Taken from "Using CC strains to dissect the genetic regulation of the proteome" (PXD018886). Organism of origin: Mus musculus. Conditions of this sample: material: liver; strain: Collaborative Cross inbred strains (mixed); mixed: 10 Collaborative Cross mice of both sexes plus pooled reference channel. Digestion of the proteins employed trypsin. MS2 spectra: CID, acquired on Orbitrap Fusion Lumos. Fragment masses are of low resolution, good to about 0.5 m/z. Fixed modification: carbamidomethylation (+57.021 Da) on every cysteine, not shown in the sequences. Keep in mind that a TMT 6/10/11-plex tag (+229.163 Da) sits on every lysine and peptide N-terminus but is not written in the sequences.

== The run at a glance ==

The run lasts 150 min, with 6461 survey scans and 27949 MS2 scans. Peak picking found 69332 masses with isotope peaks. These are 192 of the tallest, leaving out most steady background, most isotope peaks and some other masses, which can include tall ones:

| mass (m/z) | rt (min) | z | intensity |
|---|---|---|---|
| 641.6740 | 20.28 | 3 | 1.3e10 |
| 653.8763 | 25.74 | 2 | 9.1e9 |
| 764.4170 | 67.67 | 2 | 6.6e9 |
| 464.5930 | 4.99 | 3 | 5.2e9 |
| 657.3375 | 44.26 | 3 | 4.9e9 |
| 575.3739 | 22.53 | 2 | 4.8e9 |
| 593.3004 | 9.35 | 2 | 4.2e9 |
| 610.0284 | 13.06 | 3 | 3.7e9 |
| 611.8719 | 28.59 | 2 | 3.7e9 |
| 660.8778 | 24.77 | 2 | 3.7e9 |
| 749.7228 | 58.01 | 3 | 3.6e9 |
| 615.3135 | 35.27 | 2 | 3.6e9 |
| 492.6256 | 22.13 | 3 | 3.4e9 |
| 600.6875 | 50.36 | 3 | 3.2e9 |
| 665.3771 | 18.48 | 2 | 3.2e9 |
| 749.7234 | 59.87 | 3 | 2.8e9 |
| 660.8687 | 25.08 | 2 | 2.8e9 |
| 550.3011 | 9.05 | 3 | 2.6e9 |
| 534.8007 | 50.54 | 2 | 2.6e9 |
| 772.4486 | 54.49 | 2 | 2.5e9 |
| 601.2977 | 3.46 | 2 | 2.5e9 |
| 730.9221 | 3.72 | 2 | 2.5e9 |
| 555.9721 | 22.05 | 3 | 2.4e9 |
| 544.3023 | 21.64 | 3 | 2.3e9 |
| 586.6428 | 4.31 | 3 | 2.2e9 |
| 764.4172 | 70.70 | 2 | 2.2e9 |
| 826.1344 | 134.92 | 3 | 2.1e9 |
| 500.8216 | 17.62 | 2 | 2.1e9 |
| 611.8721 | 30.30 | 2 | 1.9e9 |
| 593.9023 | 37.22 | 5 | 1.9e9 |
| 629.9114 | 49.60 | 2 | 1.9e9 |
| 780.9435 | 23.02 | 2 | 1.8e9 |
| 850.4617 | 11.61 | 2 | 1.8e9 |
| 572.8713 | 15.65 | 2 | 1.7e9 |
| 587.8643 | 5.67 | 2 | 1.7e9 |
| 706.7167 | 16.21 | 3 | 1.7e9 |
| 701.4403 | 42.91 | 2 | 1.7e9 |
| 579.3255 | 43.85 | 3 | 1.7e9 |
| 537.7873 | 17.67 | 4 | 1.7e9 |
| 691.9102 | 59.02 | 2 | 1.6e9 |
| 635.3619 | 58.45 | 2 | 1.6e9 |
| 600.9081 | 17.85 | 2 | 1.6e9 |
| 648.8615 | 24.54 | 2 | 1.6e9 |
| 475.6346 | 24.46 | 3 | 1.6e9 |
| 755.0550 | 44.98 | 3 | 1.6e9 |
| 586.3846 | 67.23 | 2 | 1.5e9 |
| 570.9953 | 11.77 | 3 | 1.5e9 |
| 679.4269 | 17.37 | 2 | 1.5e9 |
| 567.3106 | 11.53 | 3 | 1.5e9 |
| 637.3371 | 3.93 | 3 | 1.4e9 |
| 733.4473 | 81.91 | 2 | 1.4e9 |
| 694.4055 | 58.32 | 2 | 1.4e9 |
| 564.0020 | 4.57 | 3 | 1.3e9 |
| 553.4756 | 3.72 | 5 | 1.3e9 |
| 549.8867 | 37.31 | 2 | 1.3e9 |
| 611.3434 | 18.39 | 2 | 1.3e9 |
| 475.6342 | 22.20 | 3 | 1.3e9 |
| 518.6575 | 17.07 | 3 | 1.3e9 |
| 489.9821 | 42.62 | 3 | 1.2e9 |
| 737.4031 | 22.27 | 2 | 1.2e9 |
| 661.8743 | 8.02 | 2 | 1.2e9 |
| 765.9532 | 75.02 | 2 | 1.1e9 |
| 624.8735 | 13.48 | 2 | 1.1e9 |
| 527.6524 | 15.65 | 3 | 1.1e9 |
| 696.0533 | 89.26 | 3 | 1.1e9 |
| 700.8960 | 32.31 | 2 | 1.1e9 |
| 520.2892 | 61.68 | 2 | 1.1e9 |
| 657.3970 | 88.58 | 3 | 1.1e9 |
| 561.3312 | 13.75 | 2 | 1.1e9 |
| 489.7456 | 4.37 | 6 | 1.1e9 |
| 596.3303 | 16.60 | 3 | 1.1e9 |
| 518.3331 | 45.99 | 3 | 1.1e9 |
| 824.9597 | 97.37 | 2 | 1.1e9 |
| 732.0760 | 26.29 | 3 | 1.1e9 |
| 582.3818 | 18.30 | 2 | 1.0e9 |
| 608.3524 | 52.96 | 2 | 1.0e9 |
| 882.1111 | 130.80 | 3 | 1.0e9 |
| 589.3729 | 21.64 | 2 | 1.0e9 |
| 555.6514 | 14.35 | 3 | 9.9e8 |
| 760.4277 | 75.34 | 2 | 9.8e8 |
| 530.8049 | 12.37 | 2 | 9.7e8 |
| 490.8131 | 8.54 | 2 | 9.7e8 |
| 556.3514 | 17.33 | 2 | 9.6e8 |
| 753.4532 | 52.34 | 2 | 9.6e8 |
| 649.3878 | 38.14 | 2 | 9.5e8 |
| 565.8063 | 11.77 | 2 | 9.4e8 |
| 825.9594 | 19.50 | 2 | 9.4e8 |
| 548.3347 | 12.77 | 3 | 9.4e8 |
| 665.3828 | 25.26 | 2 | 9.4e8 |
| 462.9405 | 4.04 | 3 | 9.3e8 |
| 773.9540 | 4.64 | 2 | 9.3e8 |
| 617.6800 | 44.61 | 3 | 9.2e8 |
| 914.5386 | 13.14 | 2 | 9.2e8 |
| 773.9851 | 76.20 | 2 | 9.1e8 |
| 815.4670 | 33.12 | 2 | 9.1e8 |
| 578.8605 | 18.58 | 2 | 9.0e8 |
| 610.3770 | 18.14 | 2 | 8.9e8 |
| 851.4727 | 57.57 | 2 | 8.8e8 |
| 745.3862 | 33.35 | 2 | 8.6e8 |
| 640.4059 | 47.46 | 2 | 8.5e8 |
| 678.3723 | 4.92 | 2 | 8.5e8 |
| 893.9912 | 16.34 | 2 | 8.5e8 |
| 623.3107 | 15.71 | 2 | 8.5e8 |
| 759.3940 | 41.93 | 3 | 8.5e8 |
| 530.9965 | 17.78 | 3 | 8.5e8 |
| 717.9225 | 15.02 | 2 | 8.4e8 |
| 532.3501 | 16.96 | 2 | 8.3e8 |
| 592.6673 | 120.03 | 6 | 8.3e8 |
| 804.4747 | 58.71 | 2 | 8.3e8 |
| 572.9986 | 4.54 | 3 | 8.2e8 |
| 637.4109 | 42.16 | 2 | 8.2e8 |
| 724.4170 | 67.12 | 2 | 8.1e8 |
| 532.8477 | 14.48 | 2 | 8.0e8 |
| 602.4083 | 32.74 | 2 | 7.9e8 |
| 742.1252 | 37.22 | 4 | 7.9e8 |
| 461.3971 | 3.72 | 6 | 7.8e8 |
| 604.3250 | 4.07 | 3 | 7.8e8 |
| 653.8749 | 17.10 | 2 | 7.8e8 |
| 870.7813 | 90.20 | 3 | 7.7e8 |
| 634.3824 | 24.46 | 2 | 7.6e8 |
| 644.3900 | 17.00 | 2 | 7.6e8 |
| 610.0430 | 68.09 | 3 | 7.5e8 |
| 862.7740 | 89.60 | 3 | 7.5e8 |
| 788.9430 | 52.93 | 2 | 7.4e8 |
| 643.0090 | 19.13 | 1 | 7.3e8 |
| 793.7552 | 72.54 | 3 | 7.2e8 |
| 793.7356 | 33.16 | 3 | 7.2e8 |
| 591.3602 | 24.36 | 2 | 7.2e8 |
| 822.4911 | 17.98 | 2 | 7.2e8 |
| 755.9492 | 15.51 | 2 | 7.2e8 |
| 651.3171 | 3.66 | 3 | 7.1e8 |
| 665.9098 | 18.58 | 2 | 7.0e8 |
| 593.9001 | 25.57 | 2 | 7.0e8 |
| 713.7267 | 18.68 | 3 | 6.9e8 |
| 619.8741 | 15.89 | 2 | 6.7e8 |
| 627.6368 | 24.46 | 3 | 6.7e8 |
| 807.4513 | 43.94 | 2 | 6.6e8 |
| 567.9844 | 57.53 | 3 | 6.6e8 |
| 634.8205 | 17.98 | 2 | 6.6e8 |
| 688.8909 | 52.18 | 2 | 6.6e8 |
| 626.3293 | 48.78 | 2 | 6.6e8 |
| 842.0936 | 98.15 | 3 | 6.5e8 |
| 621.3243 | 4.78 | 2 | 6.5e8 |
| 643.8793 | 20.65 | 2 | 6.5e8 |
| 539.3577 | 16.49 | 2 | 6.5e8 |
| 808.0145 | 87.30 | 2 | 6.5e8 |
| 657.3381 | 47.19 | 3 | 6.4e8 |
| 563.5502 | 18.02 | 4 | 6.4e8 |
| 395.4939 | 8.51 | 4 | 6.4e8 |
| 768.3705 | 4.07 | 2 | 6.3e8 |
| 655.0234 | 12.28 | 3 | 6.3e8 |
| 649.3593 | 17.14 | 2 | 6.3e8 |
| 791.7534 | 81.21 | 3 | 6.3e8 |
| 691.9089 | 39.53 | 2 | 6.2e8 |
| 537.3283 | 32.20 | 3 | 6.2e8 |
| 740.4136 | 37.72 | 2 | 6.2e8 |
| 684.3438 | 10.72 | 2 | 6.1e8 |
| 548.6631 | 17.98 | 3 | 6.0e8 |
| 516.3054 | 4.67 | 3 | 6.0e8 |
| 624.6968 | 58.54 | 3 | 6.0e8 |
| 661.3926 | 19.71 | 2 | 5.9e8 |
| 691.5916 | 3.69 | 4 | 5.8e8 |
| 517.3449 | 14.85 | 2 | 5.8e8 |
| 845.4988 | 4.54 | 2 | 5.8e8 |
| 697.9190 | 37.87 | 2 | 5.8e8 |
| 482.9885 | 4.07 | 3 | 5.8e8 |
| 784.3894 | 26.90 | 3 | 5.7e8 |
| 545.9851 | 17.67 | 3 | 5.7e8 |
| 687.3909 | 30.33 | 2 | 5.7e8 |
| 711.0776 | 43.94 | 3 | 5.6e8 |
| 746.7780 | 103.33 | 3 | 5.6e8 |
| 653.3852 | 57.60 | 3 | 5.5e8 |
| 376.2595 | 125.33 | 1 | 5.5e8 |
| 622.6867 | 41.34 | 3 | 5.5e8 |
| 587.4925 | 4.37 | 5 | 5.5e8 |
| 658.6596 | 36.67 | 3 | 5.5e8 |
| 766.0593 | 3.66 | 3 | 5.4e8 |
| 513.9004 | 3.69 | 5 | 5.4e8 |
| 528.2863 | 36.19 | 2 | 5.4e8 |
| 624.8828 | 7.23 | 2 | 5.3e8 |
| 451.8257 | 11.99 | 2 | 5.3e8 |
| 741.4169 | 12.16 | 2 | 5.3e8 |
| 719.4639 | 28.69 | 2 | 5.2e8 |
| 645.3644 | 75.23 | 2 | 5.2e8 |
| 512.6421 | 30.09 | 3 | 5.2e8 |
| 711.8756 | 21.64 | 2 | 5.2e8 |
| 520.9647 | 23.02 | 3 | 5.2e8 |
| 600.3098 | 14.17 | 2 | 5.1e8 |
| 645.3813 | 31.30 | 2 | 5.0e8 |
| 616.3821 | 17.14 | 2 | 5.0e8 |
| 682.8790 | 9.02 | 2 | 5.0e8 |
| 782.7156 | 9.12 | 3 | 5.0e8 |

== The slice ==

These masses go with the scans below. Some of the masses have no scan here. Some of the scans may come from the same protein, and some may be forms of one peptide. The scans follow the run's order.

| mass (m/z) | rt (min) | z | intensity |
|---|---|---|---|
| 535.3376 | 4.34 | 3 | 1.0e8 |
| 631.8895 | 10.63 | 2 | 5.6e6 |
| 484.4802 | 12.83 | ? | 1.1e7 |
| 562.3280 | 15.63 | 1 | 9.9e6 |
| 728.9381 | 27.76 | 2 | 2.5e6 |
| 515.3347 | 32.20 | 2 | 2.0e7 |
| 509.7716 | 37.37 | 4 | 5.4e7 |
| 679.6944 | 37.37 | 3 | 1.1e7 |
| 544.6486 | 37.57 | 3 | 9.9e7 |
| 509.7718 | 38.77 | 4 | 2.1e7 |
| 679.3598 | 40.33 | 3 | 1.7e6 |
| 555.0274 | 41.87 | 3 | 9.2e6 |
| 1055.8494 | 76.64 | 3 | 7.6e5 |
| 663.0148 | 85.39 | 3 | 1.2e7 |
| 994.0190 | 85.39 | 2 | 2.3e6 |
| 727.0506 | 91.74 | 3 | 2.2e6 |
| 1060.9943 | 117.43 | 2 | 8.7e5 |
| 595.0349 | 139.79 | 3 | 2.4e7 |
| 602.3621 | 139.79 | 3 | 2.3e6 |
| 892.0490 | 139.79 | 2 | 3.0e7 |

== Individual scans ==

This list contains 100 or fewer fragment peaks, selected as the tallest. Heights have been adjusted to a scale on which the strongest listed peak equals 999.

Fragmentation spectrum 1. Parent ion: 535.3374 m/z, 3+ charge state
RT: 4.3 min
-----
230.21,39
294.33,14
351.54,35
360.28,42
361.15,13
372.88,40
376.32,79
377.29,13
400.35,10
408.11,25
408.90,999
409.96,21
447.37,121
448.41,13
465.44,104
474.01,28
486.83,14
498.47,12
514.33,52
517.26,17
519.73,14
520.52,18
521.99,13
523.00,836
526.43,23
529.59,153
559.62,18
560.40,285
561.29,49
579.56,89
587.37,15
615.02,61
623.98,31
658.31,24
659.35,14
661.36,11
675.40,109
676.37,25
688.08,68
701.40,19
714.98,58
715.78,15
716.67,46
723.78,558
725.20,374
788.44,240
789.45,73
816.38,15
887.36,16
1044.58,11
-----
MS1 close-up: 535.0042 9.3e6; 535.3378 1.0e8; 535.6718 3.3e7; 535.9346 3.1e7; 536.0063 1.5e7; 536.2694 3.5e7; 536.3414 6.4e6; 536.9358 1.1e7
Ions assigned:
  408.90 b3++
  523.00 b5++
  560.40 y3
  788.44 y5 or a3
  529.59 parent-H2O+++
  447.37 y2
  675.40 y4
  465.44 b4++
  579.56 b6++
  376.32 y1
  615.02 b7++
  561.29 y3 M+1
  676.37 y4 M+1
  377.29 y1 M+1
  448.41 y2 M+1
  1044.58 b5
Possible identities:
- KNDIDIAK (strong)
- KNDIDLAK (very weak)
Mass alone cannot separate the I and L versions.

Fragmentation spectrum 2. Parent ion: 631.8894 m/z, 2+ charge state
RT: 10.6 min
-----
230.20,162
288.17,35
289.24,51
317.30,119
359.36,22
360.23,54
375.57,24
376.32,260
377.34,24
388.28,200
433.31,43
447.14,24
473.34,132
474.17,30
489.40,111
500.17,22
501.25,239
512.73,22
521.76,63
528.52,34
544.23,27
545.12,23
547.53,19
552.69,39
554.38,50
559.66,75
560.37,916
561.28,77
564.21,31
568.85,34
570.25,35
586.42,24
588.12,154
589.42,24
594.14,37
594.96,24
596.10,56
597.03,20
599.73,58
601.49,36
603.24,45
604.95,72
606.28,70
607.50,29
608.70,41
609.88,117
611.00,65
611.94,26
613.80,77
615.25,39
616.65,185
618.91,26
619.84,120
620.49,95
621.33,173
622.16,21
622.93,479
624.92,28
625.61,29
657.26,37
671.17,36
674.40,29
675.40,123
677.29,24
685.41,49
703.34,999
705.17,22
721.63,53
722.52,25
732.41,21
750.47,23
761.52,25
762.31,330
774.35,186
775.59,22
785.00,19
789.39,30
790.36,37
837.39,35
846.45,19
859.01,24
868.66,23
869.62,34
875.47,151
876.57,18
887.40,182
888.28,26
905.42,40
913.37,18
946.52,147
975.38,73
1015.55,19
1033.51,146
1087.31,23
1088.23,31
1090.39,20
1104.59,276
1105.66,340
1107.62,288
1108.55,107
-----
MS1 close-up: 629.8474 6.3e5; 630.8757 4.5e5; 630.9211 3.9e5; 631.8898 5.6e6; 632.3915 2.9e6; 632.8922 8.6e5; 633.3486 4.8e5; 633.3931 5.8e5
Ions assigned:
  703.34 b5
  560.37 y3
  622.93 parent-H2O++
  762.31 y5
  376.32 y1
  501.25 b3
  388.28 b2
  774.35 b6
  887.40 b7
  875.47 y6
  946.52 y7
  473.34 a3
  675.40 y4
  317.30 b1
  489.40 y2
  561.28 y3 M+1
  360.23 a2
  289.24 a1
  685.41 b5-H2O
  570.25 b4-H2O
  888.28 b7 M+1
  377.34 y1 M+1
  876.57 y6 M+1
Possible identities:
- SAISDALK (very strong)

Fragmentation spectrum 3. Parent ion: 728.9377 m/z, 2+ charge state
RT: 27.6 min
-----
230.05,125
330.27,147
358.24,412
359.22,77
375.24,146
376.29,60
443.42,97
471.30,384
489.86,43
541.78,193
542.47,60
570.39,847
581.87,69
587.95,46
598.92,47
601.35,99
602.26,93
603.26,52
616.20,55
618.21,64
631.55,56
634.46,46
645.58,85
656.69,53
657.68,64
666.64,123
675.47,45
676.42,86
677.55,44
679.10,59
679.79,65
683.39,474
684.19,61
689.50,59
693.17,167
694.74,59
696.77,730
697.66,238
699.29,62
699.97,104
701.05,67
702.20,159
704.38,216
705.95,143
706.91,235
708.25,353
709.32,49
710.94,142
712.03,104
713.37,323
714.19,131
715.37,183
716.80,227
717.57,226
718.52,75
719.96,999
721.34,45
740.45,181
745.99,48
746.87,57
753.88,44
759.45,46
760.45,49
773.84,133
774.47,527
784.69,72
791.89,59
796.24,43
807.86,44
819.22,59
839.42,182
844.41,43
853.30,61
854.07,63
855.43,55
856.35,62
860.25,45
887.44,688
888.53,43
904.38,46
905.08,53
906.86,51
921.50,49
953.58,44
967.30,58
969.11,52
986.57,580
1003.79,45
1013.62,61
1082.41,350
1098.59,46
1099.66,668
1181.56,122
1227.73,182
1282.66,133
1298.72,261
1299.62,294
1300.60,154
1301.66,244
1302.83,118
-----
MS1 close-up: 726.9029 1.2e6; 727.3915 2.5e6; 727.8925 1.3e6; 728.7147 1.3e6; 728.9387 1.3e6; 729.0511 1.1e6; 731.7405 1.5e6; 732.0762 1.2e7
Ions assigned:
  719.96 parent-H2O++
  570.39 b3
  887.44 y8
  1099.66 y10
  986.57 y9
  774.47 y7
  683.39 b4
  358.24 b1
  471.30 b2
  1082.41 b8
  839.42 b6
  740.45 b5
  330.27 a1
  375.24 y3
  1282.66 b10
  1181.56 b9
  601.35 y5-NH3
  443.42 a2
  618.21 y5
  699.29 y6-H2O
  542.47 a3
  953.58 b7
  888.53 y8 M+1
Possible identities:
- QLVIGVNEVTR (very strong)

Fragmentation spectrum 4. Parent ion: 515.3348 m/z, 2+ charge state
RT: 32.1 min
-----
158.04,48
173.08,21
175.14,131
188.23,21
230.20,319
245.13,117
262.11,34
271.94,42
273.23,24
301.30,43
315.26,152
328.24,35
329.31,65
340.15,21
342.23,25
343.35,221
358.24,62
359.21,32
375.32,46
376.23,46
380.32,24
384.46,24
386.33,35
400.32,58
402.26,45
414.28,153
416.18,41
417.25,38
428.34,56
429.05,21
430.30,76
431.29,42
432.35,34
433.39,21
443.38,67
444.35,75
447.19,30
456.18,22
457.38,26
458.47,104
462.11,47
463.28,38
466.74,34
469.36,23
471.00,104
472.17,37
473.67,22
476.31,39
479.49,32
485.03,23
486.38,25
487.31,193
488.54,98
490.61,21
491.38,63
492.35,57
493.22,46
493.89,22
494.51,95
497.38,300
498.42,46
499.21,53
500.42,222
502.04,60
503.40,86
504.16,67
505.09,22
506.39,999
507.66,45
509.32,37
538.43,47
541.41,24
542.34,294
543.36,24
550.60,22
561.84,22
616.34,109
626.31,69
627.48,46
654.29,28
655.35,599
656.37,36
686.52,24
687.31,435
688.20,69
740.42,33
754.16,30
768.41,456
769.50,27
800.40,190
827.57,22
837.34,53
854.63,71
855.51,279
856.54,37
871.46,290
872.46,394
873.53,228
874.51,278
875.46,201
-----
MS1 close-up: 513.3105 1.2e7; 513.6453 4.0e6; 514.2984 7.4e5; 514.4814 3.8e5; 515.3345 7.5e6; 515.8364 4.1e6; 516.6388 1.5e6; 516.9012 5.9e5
Ions assigned:
  506.39 parent-H2O++
  655.35 b4
  768.41 b5
  687.31 y6
  542.34 b3
  855.51 b6
  343.35 b1
  414.28 b2
  315.26 a1
  175.14 y1
  245.13 y2-NH3 or y4++
  616.34 y5
  688.20 y6 M+1
  375.32 y3
  856.54 b6 M+1
  656.37 b4 M+1
  386.33 a2
  262.11 y2
  769.50 b5 M+1
  543.36 b3 M+1
Possible identities:
- LAQLLSR (moderate)

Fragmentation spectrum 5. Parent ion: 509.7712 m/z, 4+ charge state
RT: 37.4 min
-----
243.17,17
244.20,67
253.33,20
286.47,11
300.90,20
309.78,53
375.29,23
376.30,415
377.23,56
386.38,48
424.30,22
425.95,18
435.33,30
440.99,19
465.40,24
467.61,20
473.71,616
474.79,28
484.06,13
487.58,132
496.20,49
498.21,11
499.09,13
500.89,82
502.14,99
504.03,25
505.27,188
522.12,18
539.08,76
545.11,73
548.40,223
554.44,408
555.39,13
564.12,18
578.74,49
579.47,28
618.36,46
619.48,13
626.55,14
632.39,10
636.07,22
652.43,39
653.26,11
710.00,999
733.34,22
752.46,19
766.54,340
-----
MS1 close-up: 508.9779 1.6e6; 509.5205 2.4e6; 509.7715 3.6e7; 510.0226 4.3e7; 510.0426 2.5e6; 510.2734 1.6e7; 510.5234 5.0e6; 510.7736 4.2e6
Ions assigned:
  710.00 b10++
  473.71 b10+++
  376.30 y1
  554.44 b12+++ or y7++
  766.54 b11++
  548.40 b12-H2O+++
  505.27 y2
  377.23 y1 M+1
  578.74 b8++
  618.36 y3
  424.30 b2
  253.33 y2++
  619.48 y3 M+1
Possible identities:
- GHFYGHLDFDLEK (very strong)

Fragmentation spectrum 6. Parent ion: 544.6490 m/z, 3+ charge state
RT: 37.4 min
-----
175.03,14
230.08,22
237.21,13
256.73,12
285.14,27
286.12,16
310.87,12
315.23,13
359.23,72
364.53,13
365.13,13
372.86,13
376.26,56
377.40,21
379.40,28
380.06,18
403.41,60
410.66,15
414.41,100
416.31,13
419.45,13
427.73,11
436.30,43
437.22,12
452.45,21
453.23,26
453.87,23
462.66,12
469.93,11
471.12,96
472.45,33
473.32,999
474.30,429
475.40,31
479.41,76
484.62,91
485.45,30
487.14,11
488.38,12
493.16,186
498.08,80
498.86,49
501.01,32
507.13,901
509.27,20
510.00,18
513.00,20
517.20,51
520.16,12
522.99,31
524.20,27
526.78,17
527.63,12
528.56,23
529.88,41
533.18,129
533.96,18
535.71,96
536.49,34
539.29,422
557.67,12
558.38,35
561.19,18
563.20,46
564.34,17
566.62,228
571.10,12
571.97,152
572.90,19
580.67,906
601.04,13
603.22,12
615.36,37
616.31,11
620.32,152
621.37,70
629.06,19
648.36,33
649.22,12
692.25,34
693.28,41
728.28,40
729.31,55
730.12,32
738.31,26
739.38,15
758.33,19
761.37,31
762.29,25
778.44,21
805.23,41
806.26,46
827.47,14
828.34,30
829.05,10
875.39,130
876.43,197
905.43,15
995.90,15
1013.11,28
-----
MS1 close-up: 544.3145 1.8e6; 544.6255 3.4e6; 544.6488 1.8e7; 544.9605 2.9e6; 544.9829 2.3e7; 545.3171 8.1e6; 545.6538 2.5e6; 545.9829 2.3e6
Ions assigned:
  473.32 y2
  580.67 b8++
  507.13 b7++
  474.30 y2 M+1
  493.16 y6++
  620.32 y3
  875.39 b6
  533.18 a3
  414.41 b2
  359.23 y1-NH3
  621.37 y3 M+1
  376.26 y1
  436.30 y5++
  648.36 b4
  761.37 b5
  649.22 b4 M+1
Possible identities:
- SPFSLNHFPK (very strong)

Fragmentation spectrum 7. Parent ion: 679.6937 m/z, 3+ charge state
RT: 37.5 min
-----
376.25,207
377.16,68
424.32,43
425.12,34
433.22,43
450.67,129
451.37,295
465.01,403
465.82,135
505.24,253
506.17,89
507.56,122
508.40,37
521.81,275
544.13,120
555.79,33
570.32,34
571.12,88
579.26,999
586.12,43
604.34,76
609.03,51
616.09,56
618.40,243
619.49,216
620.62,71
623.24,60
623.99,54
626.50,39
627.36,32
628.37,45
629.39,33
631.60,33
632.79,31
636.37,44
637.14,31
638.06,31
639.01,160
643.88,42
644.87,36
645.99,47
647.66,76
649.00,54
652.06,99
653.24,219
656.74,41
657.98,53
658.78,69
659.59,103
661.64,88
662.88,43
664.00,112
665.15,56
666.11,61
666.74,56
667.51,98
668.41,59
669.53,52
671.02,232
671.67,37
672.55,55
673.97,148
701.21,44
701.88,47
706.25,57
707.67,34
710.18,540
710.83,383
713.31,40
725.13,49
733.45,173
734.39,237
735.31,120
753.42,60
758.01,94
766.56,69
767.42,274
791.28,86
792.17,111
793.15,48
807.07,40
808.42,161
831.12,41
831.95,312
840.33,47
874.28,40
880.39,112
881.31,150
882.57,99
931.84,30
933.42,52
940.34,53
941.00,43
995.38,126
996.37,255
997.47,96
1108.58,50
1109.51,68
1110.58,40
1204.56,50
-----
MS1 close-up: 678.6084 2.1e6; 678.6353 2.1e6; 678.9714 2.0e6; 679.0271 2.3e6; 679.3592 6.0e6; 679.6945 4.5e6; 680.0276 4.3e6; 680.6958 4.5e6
Ions assigned:
  579.26 b8++
  710.18 b10++
  465.01 b6++
  505.24 y2
  618.40 y3
  734.39 b4
  376.25 y1
  733.45 y4
  995.38 y6
  735.31 b4 M+1
  880.39 y5
  652.06 y9++
  506.17 y2 M+1
  791.28 b5
  377.16 y1 M+1
  1108.58 y7
  424.32 b2
Possible identities:
- GHFYGHLDFDLEK with an M+1 precursor (very strong)

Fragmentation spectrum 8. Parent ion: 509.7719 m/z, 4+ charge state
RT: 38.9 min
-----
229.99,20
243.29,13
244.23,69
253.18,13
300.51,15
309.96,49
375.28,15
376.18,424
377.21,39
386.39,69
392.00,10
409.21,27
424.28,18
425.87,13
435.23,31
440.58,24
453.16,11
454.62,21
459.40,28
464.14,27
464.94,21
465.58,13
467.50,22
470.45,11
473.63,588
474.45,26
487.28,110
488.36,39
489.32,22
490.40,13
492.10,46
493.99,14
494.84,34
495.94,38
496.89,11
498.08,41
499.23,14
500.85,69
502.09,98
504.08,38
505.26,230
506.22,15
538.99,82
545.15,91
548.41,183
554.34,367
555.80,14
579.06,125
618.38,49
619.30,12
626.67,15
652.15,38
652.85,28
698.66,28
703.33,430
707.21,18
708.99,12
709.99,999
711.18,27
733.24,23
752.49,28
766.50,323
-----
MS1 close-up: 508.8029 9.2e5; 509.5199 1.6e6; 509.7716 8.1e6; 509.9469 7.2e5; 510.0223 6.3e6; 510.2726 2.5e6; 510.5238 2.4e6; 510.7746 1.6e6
Same precursor as scan 5, but 2 min later. Recurring here: scan 5's b8++, b10++, b10+++, b11++, y1, y2 and y3.
Ions assigned:
  709.99 b10++
  473.63 b10+++
  376.18 y1
  766.50 b11++
  505.26 y2
  548.41 b12-H2O+++
  579.06 b8++
  487.28 y2-H2O
  618.38 y3
  377.21 y1 M+1
  488.36 y2-H2O M+1
  506.22 y2 M+1
  619.30 y3 M+1
Possible identities:
- GHFYGHLDFDLEK (very strong)

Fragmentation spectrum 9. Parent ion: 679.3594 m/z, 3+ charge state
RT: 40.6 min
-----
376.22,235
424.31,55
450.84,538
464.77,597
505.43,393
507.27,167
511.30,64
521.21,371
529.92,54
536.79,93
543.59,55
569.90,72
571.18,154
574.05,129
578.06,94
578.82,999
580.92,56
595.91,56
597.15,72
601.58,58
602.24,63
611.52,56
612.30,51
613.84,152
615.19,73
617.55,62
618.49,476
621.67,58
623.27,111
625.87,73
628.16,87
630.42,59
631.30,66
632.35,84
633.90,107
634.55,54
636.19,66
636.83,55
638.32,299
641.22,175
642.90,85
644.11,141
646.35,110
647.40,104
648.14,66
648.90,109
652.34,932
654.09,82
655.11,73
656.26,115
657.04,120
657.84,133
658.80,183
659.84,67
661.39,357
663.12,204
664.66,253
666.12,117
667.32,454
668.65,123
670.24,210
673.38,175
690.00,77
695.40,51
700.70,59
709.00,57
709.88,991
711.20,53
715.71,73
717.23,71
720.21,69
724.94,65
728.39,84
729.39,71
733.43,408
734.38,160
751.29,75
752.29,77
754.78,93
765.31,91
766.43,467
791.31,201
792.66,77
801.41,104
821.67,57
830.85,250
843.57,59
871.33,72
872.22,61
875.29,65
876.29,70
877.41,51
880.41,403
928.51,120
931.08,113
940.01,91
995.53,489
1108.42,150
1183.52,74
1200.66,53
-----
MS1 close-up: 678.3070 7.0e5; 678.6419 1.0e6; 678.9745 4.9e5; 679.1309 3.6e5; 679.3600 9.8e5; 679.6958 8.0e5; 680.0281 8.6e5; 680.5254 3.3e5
Same neutral mass as scan 5, in a different charge state, but 3 min later. Shared peaks include scan 5's b2, b8++, b10++, b11++, y1, y2 and y3.
Ions assigned:
  578.82 b8++
  709.88 b10++
  652.34 b9++ or y9++
  464.77 b6++
  995.53 y6
  618.49 y3
  766.43 b11++
  733.43 y4
  880.41 y5
  505.43 y2
  521.21 b7++
  830.85 b12++
  376.22 y1
  791.31 b5
  673.38 parent-H2O+++
  571.18 b3
  1108.42 y7
  928.51 b6
  623.27 y8++
  424.31 b2
Possible identities:
- GHFYGHLDFDLEK (very strong)

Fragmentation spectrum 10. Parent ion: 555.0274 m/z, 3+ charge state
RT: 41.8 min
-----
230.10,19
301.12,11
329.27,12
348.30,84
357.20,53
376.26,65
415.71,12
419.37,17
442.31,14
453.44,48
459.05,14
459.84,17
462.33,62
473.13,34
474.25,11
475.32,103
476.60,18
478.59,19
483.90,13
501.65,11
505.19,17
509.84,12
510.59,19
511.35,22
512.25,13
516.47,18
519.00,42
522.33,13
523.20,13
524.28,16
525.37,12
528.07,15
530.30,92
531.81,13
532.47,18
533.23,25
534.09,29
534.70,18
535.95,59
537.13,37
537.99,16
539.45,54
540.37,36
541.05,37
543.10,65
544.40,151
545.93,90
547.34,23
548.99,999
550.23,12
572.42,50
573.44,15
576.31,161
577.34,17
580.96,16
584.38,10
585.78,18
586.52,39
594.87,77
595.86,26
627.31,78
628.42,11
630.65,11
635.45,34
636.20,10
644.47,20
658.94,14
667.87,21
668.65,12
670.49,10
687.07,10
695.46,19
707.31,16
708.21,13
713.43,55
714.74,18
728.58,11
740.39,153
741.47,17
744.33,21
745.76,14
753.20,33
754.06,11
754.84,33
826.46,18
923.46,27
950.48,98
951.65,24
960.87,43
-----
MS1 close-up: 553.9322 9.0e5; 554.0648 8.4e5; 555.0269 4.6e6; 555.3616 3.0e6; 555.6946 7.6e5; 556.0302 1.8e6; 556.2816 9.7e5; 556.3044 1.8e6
Ions assigned:
  548.99 parent-H2O+++
  576.31 y3
  740.39 b5
  544.40 b8++
  475.32 y2
  950.48 b7
  348.30 y4-H2O++
  627.31 b4
  594.87 b9++
  376.26 y1
  462.33 y6++
  713.43 y4
  357.20 y4++
  519.00 y7++
  923.46 y6
  951.65 b7 M+1
  667.87 y10++
  577.34 y3 M+1
  741.47 b5 M+1
  628.42 b4 M+1
Possible identities:
- VIGQLPLHTVK (very strong)

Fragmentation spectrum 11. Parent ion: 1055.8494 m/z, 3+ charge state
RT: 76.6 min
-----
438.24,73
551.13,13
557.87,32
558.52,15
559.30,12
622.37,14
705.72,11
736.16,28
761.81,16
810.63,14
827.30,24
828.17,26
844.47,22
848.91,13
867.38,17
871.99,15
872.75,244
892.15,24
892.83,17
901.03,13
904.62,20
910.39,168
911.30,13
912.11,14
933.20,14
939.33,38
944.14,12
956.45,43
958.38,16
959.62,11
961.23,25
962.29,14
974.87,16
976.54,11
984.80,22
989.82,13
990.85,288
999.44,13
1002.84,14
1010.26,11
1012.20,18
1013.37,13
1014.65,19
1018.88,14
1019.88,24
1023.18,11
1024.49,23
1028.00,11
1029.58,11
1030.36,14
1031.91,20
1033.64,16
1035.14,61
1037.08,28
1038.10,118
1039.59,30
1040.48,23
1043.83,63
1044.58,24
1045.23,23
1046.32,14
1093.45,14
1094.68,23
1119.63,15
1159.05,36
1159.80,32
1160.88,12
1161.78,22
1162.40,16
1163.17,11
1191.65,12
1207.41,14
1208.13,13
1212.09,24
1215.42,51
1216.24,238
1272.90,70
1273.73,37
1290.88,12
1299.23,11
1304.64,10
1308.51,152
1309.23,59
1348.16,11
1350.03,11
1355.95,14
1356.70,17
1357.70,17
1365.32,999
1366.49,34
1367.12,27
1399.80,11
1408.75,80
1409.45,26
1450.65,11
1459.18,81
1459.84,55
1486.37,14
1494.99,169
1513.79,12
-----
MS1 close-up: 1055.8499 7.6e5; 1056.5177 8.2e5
Ions assigned:
  1308.51 b20++ or b9
  1459.18 b23++
  438.24 y4
  1272.90 b19++
  1159.05 b17++
  557.87 b7++
  736.16 y7
  892.15 b13++
  1094.68 b16++
  844.47 b5
  1161.78 y20++
Possible identities:
- TNNWVNRPPTLMEQYNEINAISTAC (very strong)

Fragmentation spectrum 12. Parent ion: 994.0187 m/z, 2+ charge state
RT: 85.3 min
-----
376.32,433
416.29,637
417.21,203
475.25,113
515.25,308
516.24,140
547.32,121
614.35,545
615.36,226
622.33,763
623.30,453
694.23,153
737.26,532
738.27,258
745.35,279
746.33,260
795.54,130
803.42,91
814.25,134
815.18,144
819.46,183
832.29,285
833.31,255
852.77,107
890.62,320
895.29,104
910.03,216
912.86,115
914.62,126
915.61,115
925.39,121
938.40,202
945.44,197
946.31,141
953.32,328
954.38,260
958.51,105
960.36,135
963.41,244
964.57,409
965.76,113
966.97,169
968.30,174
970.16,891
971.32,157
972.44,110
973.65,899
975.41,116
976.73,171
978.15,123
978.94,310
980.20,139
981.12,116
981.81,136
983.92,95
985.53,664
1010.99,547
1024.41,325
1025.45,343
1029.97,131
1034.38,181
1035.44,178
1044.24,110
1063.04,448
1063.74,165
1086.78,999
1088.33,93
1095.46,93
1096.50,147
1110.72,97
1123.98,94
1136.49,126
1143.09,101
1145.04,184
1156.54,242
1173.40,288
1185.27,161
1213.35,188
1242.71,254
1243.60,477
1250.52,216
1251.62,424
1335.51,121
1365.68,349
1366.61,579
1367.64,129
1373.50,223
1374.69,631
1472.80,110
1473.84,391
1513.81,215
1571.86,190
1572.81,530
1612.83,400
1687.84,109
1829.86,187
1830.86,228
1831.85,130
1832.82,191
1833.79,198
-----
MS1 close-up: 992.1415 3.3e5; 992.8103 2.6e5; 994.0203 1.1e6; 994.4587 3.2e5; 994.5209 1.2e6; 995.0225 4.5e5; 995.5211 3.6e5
Ions assigned:
  622.33 y3
  416.29 b2
  614.35 b4
  737.26 y4
  376.32 y1
  1365.68 b11
  953.32 y6
  1024.41 y7
  515.25 b3
  832.29 b6
  745.35 b5
  738.27 y4 M+1
  1242.71 y9
  963.41 b7
  615.36 b4 M+1
  1373.50 y10
  1250.52 b10
  417.21 b2 M+1
  945.44 b7-H2O
  1571.86 y12
  1034.38 b8
  946.31 b7-H2O M+1
  516.24 b3 M+1
  814.25 b6-H2O
  475.25 y2
  1472.80 y11
Possible identities:
- ADVVMSMATDDFVK (very strong)

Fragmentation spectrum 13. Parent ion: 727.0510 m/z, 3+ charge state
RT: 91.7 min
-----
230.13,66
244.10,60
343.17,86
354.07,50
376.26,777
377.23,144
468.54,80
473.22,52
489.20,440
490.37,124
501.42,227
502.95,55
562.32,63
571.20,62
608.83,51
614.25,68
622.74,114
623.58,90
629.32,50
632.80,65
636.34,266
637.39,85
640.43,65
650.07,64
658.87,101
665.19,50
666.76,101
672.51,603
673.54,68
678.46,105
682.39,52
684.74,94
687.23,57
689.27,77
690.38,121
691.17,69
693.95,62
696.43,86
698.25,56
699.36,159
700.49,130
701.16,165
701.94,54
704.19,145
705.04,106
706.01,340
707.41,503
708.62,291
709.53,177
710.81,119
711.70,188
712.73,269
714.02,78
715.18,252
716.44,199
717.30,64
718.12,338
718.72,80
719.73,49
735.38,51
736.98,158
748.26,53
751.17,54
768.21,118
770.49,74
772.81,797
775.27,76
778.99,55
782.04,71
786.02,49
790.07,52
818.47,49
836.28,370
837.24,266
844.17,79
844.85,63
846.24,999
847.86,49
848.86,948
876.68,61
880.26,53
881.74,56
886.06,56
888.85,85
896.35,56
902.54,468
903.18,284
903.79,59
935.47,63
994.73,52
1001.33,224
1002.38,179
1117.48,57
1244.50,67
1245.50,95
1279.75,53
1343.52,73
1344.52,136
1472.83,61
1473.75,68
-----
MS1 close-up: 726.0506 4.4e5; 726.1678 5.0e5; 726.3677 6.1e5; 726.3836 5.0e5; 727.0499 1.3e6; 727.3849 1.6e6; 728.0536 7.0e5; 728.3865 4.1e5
Ions assigned:
  846.24 b12++
  772.81 b11++
  376.26 y1
  672.51 b9++
  707.41 y4
  902.54 b13++ or b5
  489.20 y2
  836.28 y5
  636.34 y3
  501.42 b6++
  1001.33 b6
  1002.38 b6 M+1
  736.98 b10++
  704.19 y10++
  377.23 y1 M+1
  490.37 y2 M+1
  690.38 y4-NH3
  622.74 b8++
  637.39 y3 M+1
  1343.52 b9
  1473.75 b10 M+1
  1244.50 b8
  935.47 y6
  1472.83 b10
  818.47 y5-H2O
Possible identities:
- DWEIEVDQVEAM[Oxidation]IK (very strong)

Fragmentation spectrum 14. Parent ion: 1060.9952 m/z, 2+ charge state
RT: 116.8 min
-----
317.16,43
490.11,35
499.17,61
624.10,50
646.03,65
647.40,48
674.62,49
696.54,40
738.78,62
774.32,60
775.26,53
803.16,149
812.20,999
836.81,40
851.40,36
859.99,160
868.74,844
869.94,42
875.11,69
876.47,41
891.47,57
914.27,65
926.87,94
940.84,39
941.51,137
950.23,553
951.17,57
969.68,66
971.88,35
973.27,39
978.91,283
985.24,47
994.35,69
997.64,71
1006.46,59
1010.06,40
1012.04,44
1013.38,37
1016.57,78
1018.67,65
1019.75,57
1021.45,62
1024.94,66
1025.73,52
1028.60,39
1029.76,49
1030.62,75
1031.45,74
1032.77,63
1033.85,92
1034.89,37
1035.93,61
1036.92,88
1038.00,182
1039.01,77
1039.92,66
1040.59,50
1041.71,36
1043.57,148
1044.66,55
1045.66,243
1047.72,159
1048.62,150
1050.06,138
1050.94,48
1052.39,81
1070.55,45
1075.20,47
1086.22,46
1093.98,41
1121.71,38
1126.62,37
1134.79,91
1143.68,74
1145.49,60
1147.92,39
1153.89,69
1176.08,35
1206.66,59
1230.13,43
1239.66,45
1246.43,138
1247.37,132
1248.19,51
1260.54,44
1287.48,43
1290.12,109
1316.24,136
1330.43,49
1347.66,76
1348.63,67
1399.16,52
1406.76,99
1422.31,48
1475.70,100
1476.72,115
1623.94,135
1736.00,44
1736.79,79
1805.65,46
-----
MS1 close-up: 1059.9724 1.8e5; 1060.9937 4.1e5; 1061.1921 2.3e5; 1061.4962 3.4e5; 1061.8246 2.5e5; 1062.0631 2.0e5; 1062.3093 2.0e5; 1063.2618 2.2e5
Ions assigned:
  1246.43 b9
  1247.37 b9 M+1
  1476.72 b11 M+1
  1475.70 b11
  1347.66 b10
  1348.63 b10 M+1
  499.17 y4
  774.32 y6
  891.47 b6
  1736.00 b13
  317.16 b1
Possible identities:
- SPDDSCNQLTQFLYGF (moderate)

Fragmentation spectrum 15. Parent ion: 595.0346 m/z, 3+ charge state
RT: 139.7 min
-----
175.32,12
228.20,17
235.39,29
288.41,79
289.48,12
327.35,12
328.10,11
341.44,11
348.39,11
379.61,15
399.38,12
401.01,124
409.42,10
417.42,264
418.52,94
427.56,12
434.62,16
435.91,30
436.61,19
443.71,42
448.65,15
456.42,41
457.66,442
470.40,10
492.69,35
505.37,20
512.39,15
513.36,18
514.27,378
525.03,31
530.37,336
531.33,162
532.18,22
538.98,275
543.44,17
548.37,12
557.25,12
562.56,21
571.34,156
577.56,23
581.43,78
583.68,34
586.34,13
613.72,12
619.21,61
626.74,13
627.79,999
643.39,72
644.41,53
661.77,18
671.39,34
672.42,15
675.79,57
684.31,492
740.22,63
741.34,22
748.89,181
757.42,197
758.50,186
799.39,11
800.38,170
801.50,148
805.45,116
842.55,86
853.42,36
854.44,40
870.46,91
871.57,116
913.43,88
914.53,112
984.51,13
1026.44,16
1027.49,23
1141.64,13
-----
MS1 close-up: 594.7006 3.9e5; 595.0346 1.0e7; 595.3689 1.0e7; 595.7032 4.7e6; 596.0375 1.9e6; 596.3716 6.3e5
Ions assigned:
  627.79 b9++
  684.31 b10++
  457.66 b6++
  514.27 b7++
  530.37 y4
  417.42 y3
  757.42 y6
  748.89 b11++
  800.38 b5
  571.34 b8++
  401.01 b5++
  805.45 b12++
  418.52 y3 M+1
  870.46 y7
  913.43 b6
  288.41 y2
  643.39 y5
  456.42 b2
  853.42 y7-NH3
  671.39 b4
  435.91 y7++
  672.42 b4 M+1
Possible identities:
- IISQEILNLIELR (very strong)

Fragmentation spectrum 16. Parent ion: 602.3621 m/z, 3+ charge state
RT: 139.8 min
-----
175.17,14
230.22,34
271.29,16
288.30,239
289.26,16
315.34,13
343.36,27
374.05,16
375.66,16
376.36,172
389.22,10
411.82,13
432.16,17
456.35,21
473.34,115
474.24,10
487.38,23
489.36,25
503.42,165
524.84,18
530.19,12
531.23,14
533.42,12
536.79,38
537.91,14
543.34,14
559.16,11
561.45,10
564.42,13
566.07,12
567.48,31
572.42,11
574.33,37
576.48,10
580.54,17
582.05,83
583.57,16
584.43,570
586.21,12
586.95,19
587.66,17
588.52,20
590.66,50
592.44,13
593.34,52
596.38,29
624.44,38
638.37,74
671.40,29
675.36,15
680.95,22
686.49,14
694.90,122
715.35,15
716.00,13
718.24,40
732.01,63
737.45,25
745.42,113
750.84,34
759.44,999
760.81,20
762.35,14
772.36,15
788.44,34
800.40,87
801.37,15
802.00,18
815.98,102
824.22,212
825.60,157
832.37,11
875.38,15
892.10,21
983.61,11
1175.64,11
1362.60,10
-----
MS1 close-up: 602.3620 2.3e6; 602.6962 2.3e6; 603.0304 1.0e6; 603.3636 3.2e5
Ions assigned: none made
Possible identities: not identified

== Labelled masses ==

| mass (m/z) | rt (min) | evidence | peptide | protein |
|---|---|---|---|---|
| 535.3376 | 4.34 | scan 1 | KNDIDIAK | Iigp1 |
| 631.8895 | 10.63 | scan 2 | SAISDALK | Iigp1 |
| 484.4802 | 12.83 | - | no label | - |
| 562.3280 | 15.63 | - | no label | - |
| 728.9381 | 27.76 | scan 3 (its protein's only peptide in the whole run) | QLVIGVNEVTR | Rpp38 (rests on one peptide) |
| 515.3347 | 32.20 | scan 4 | LAQLLSR (uncertain) | - |
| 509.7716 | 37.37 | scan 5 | GHFYGHLDFDLEK | Gys2 |
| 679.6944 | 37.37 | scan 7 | GHFYGHLDFDLEK with an M+1 precursor | Gys2 |
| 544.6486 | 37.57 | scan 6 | SPFSLNHFPK | Gys2 |
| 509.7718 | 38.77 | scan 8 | GHFYGHLDFDLEK | Gys2 |
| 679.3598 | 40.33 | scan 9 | GHFYGHLDFDLEK | Gys2 |
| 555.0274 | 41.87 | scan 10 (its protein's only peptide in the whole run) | VIGQLPLHTVK | Rnf149 (rests on one peptide) |
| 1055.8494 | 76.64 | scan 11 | TNNWVNRPPTLMEQYNEINAISTAC | Anpep |
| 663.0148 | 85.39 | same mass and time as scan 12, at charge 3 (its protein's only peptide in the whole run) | ADVVMSMATDDFVK | Hsdl2 (rests on one peptide) |
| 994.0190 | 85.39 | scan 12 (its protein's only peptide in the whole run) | ADVVMSMATDDFVK | Hsdl2 (rests on one peptide) |
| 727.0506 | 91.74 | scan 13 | DWEIEVDQVEAM[Oxidation]IK | Iigp1 |
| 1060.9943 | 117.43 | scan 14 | SPDDSCNQLTQFLYGF (uncertain) | Gys2, if the peptide is right |
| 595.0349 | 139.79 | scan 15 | IISQEILNLIELR | Iigp1 |
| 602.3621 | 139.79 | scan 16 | no label | - |
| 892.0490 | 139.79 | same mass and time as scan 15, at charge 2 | IISQEILNLIELR | Iigp1 |

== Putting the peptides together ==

- Scans 1, 2, 13 and 15: 4 peptides of Interferon-inducible GTPase 1 (Iigp1, Q9QZ85). These scans cover residues 33-45, 56-63, 162-169 and 333-346 of its 413 residues.
- Scans 5, 6, 7, 8 and 9: 2 peptides of Glycogen [starch] synthase, liver (Gys2, Q8VCB3). These scans cover residues 310-322 and 684-693 of its 704 residues. Scan 14 may belong here too.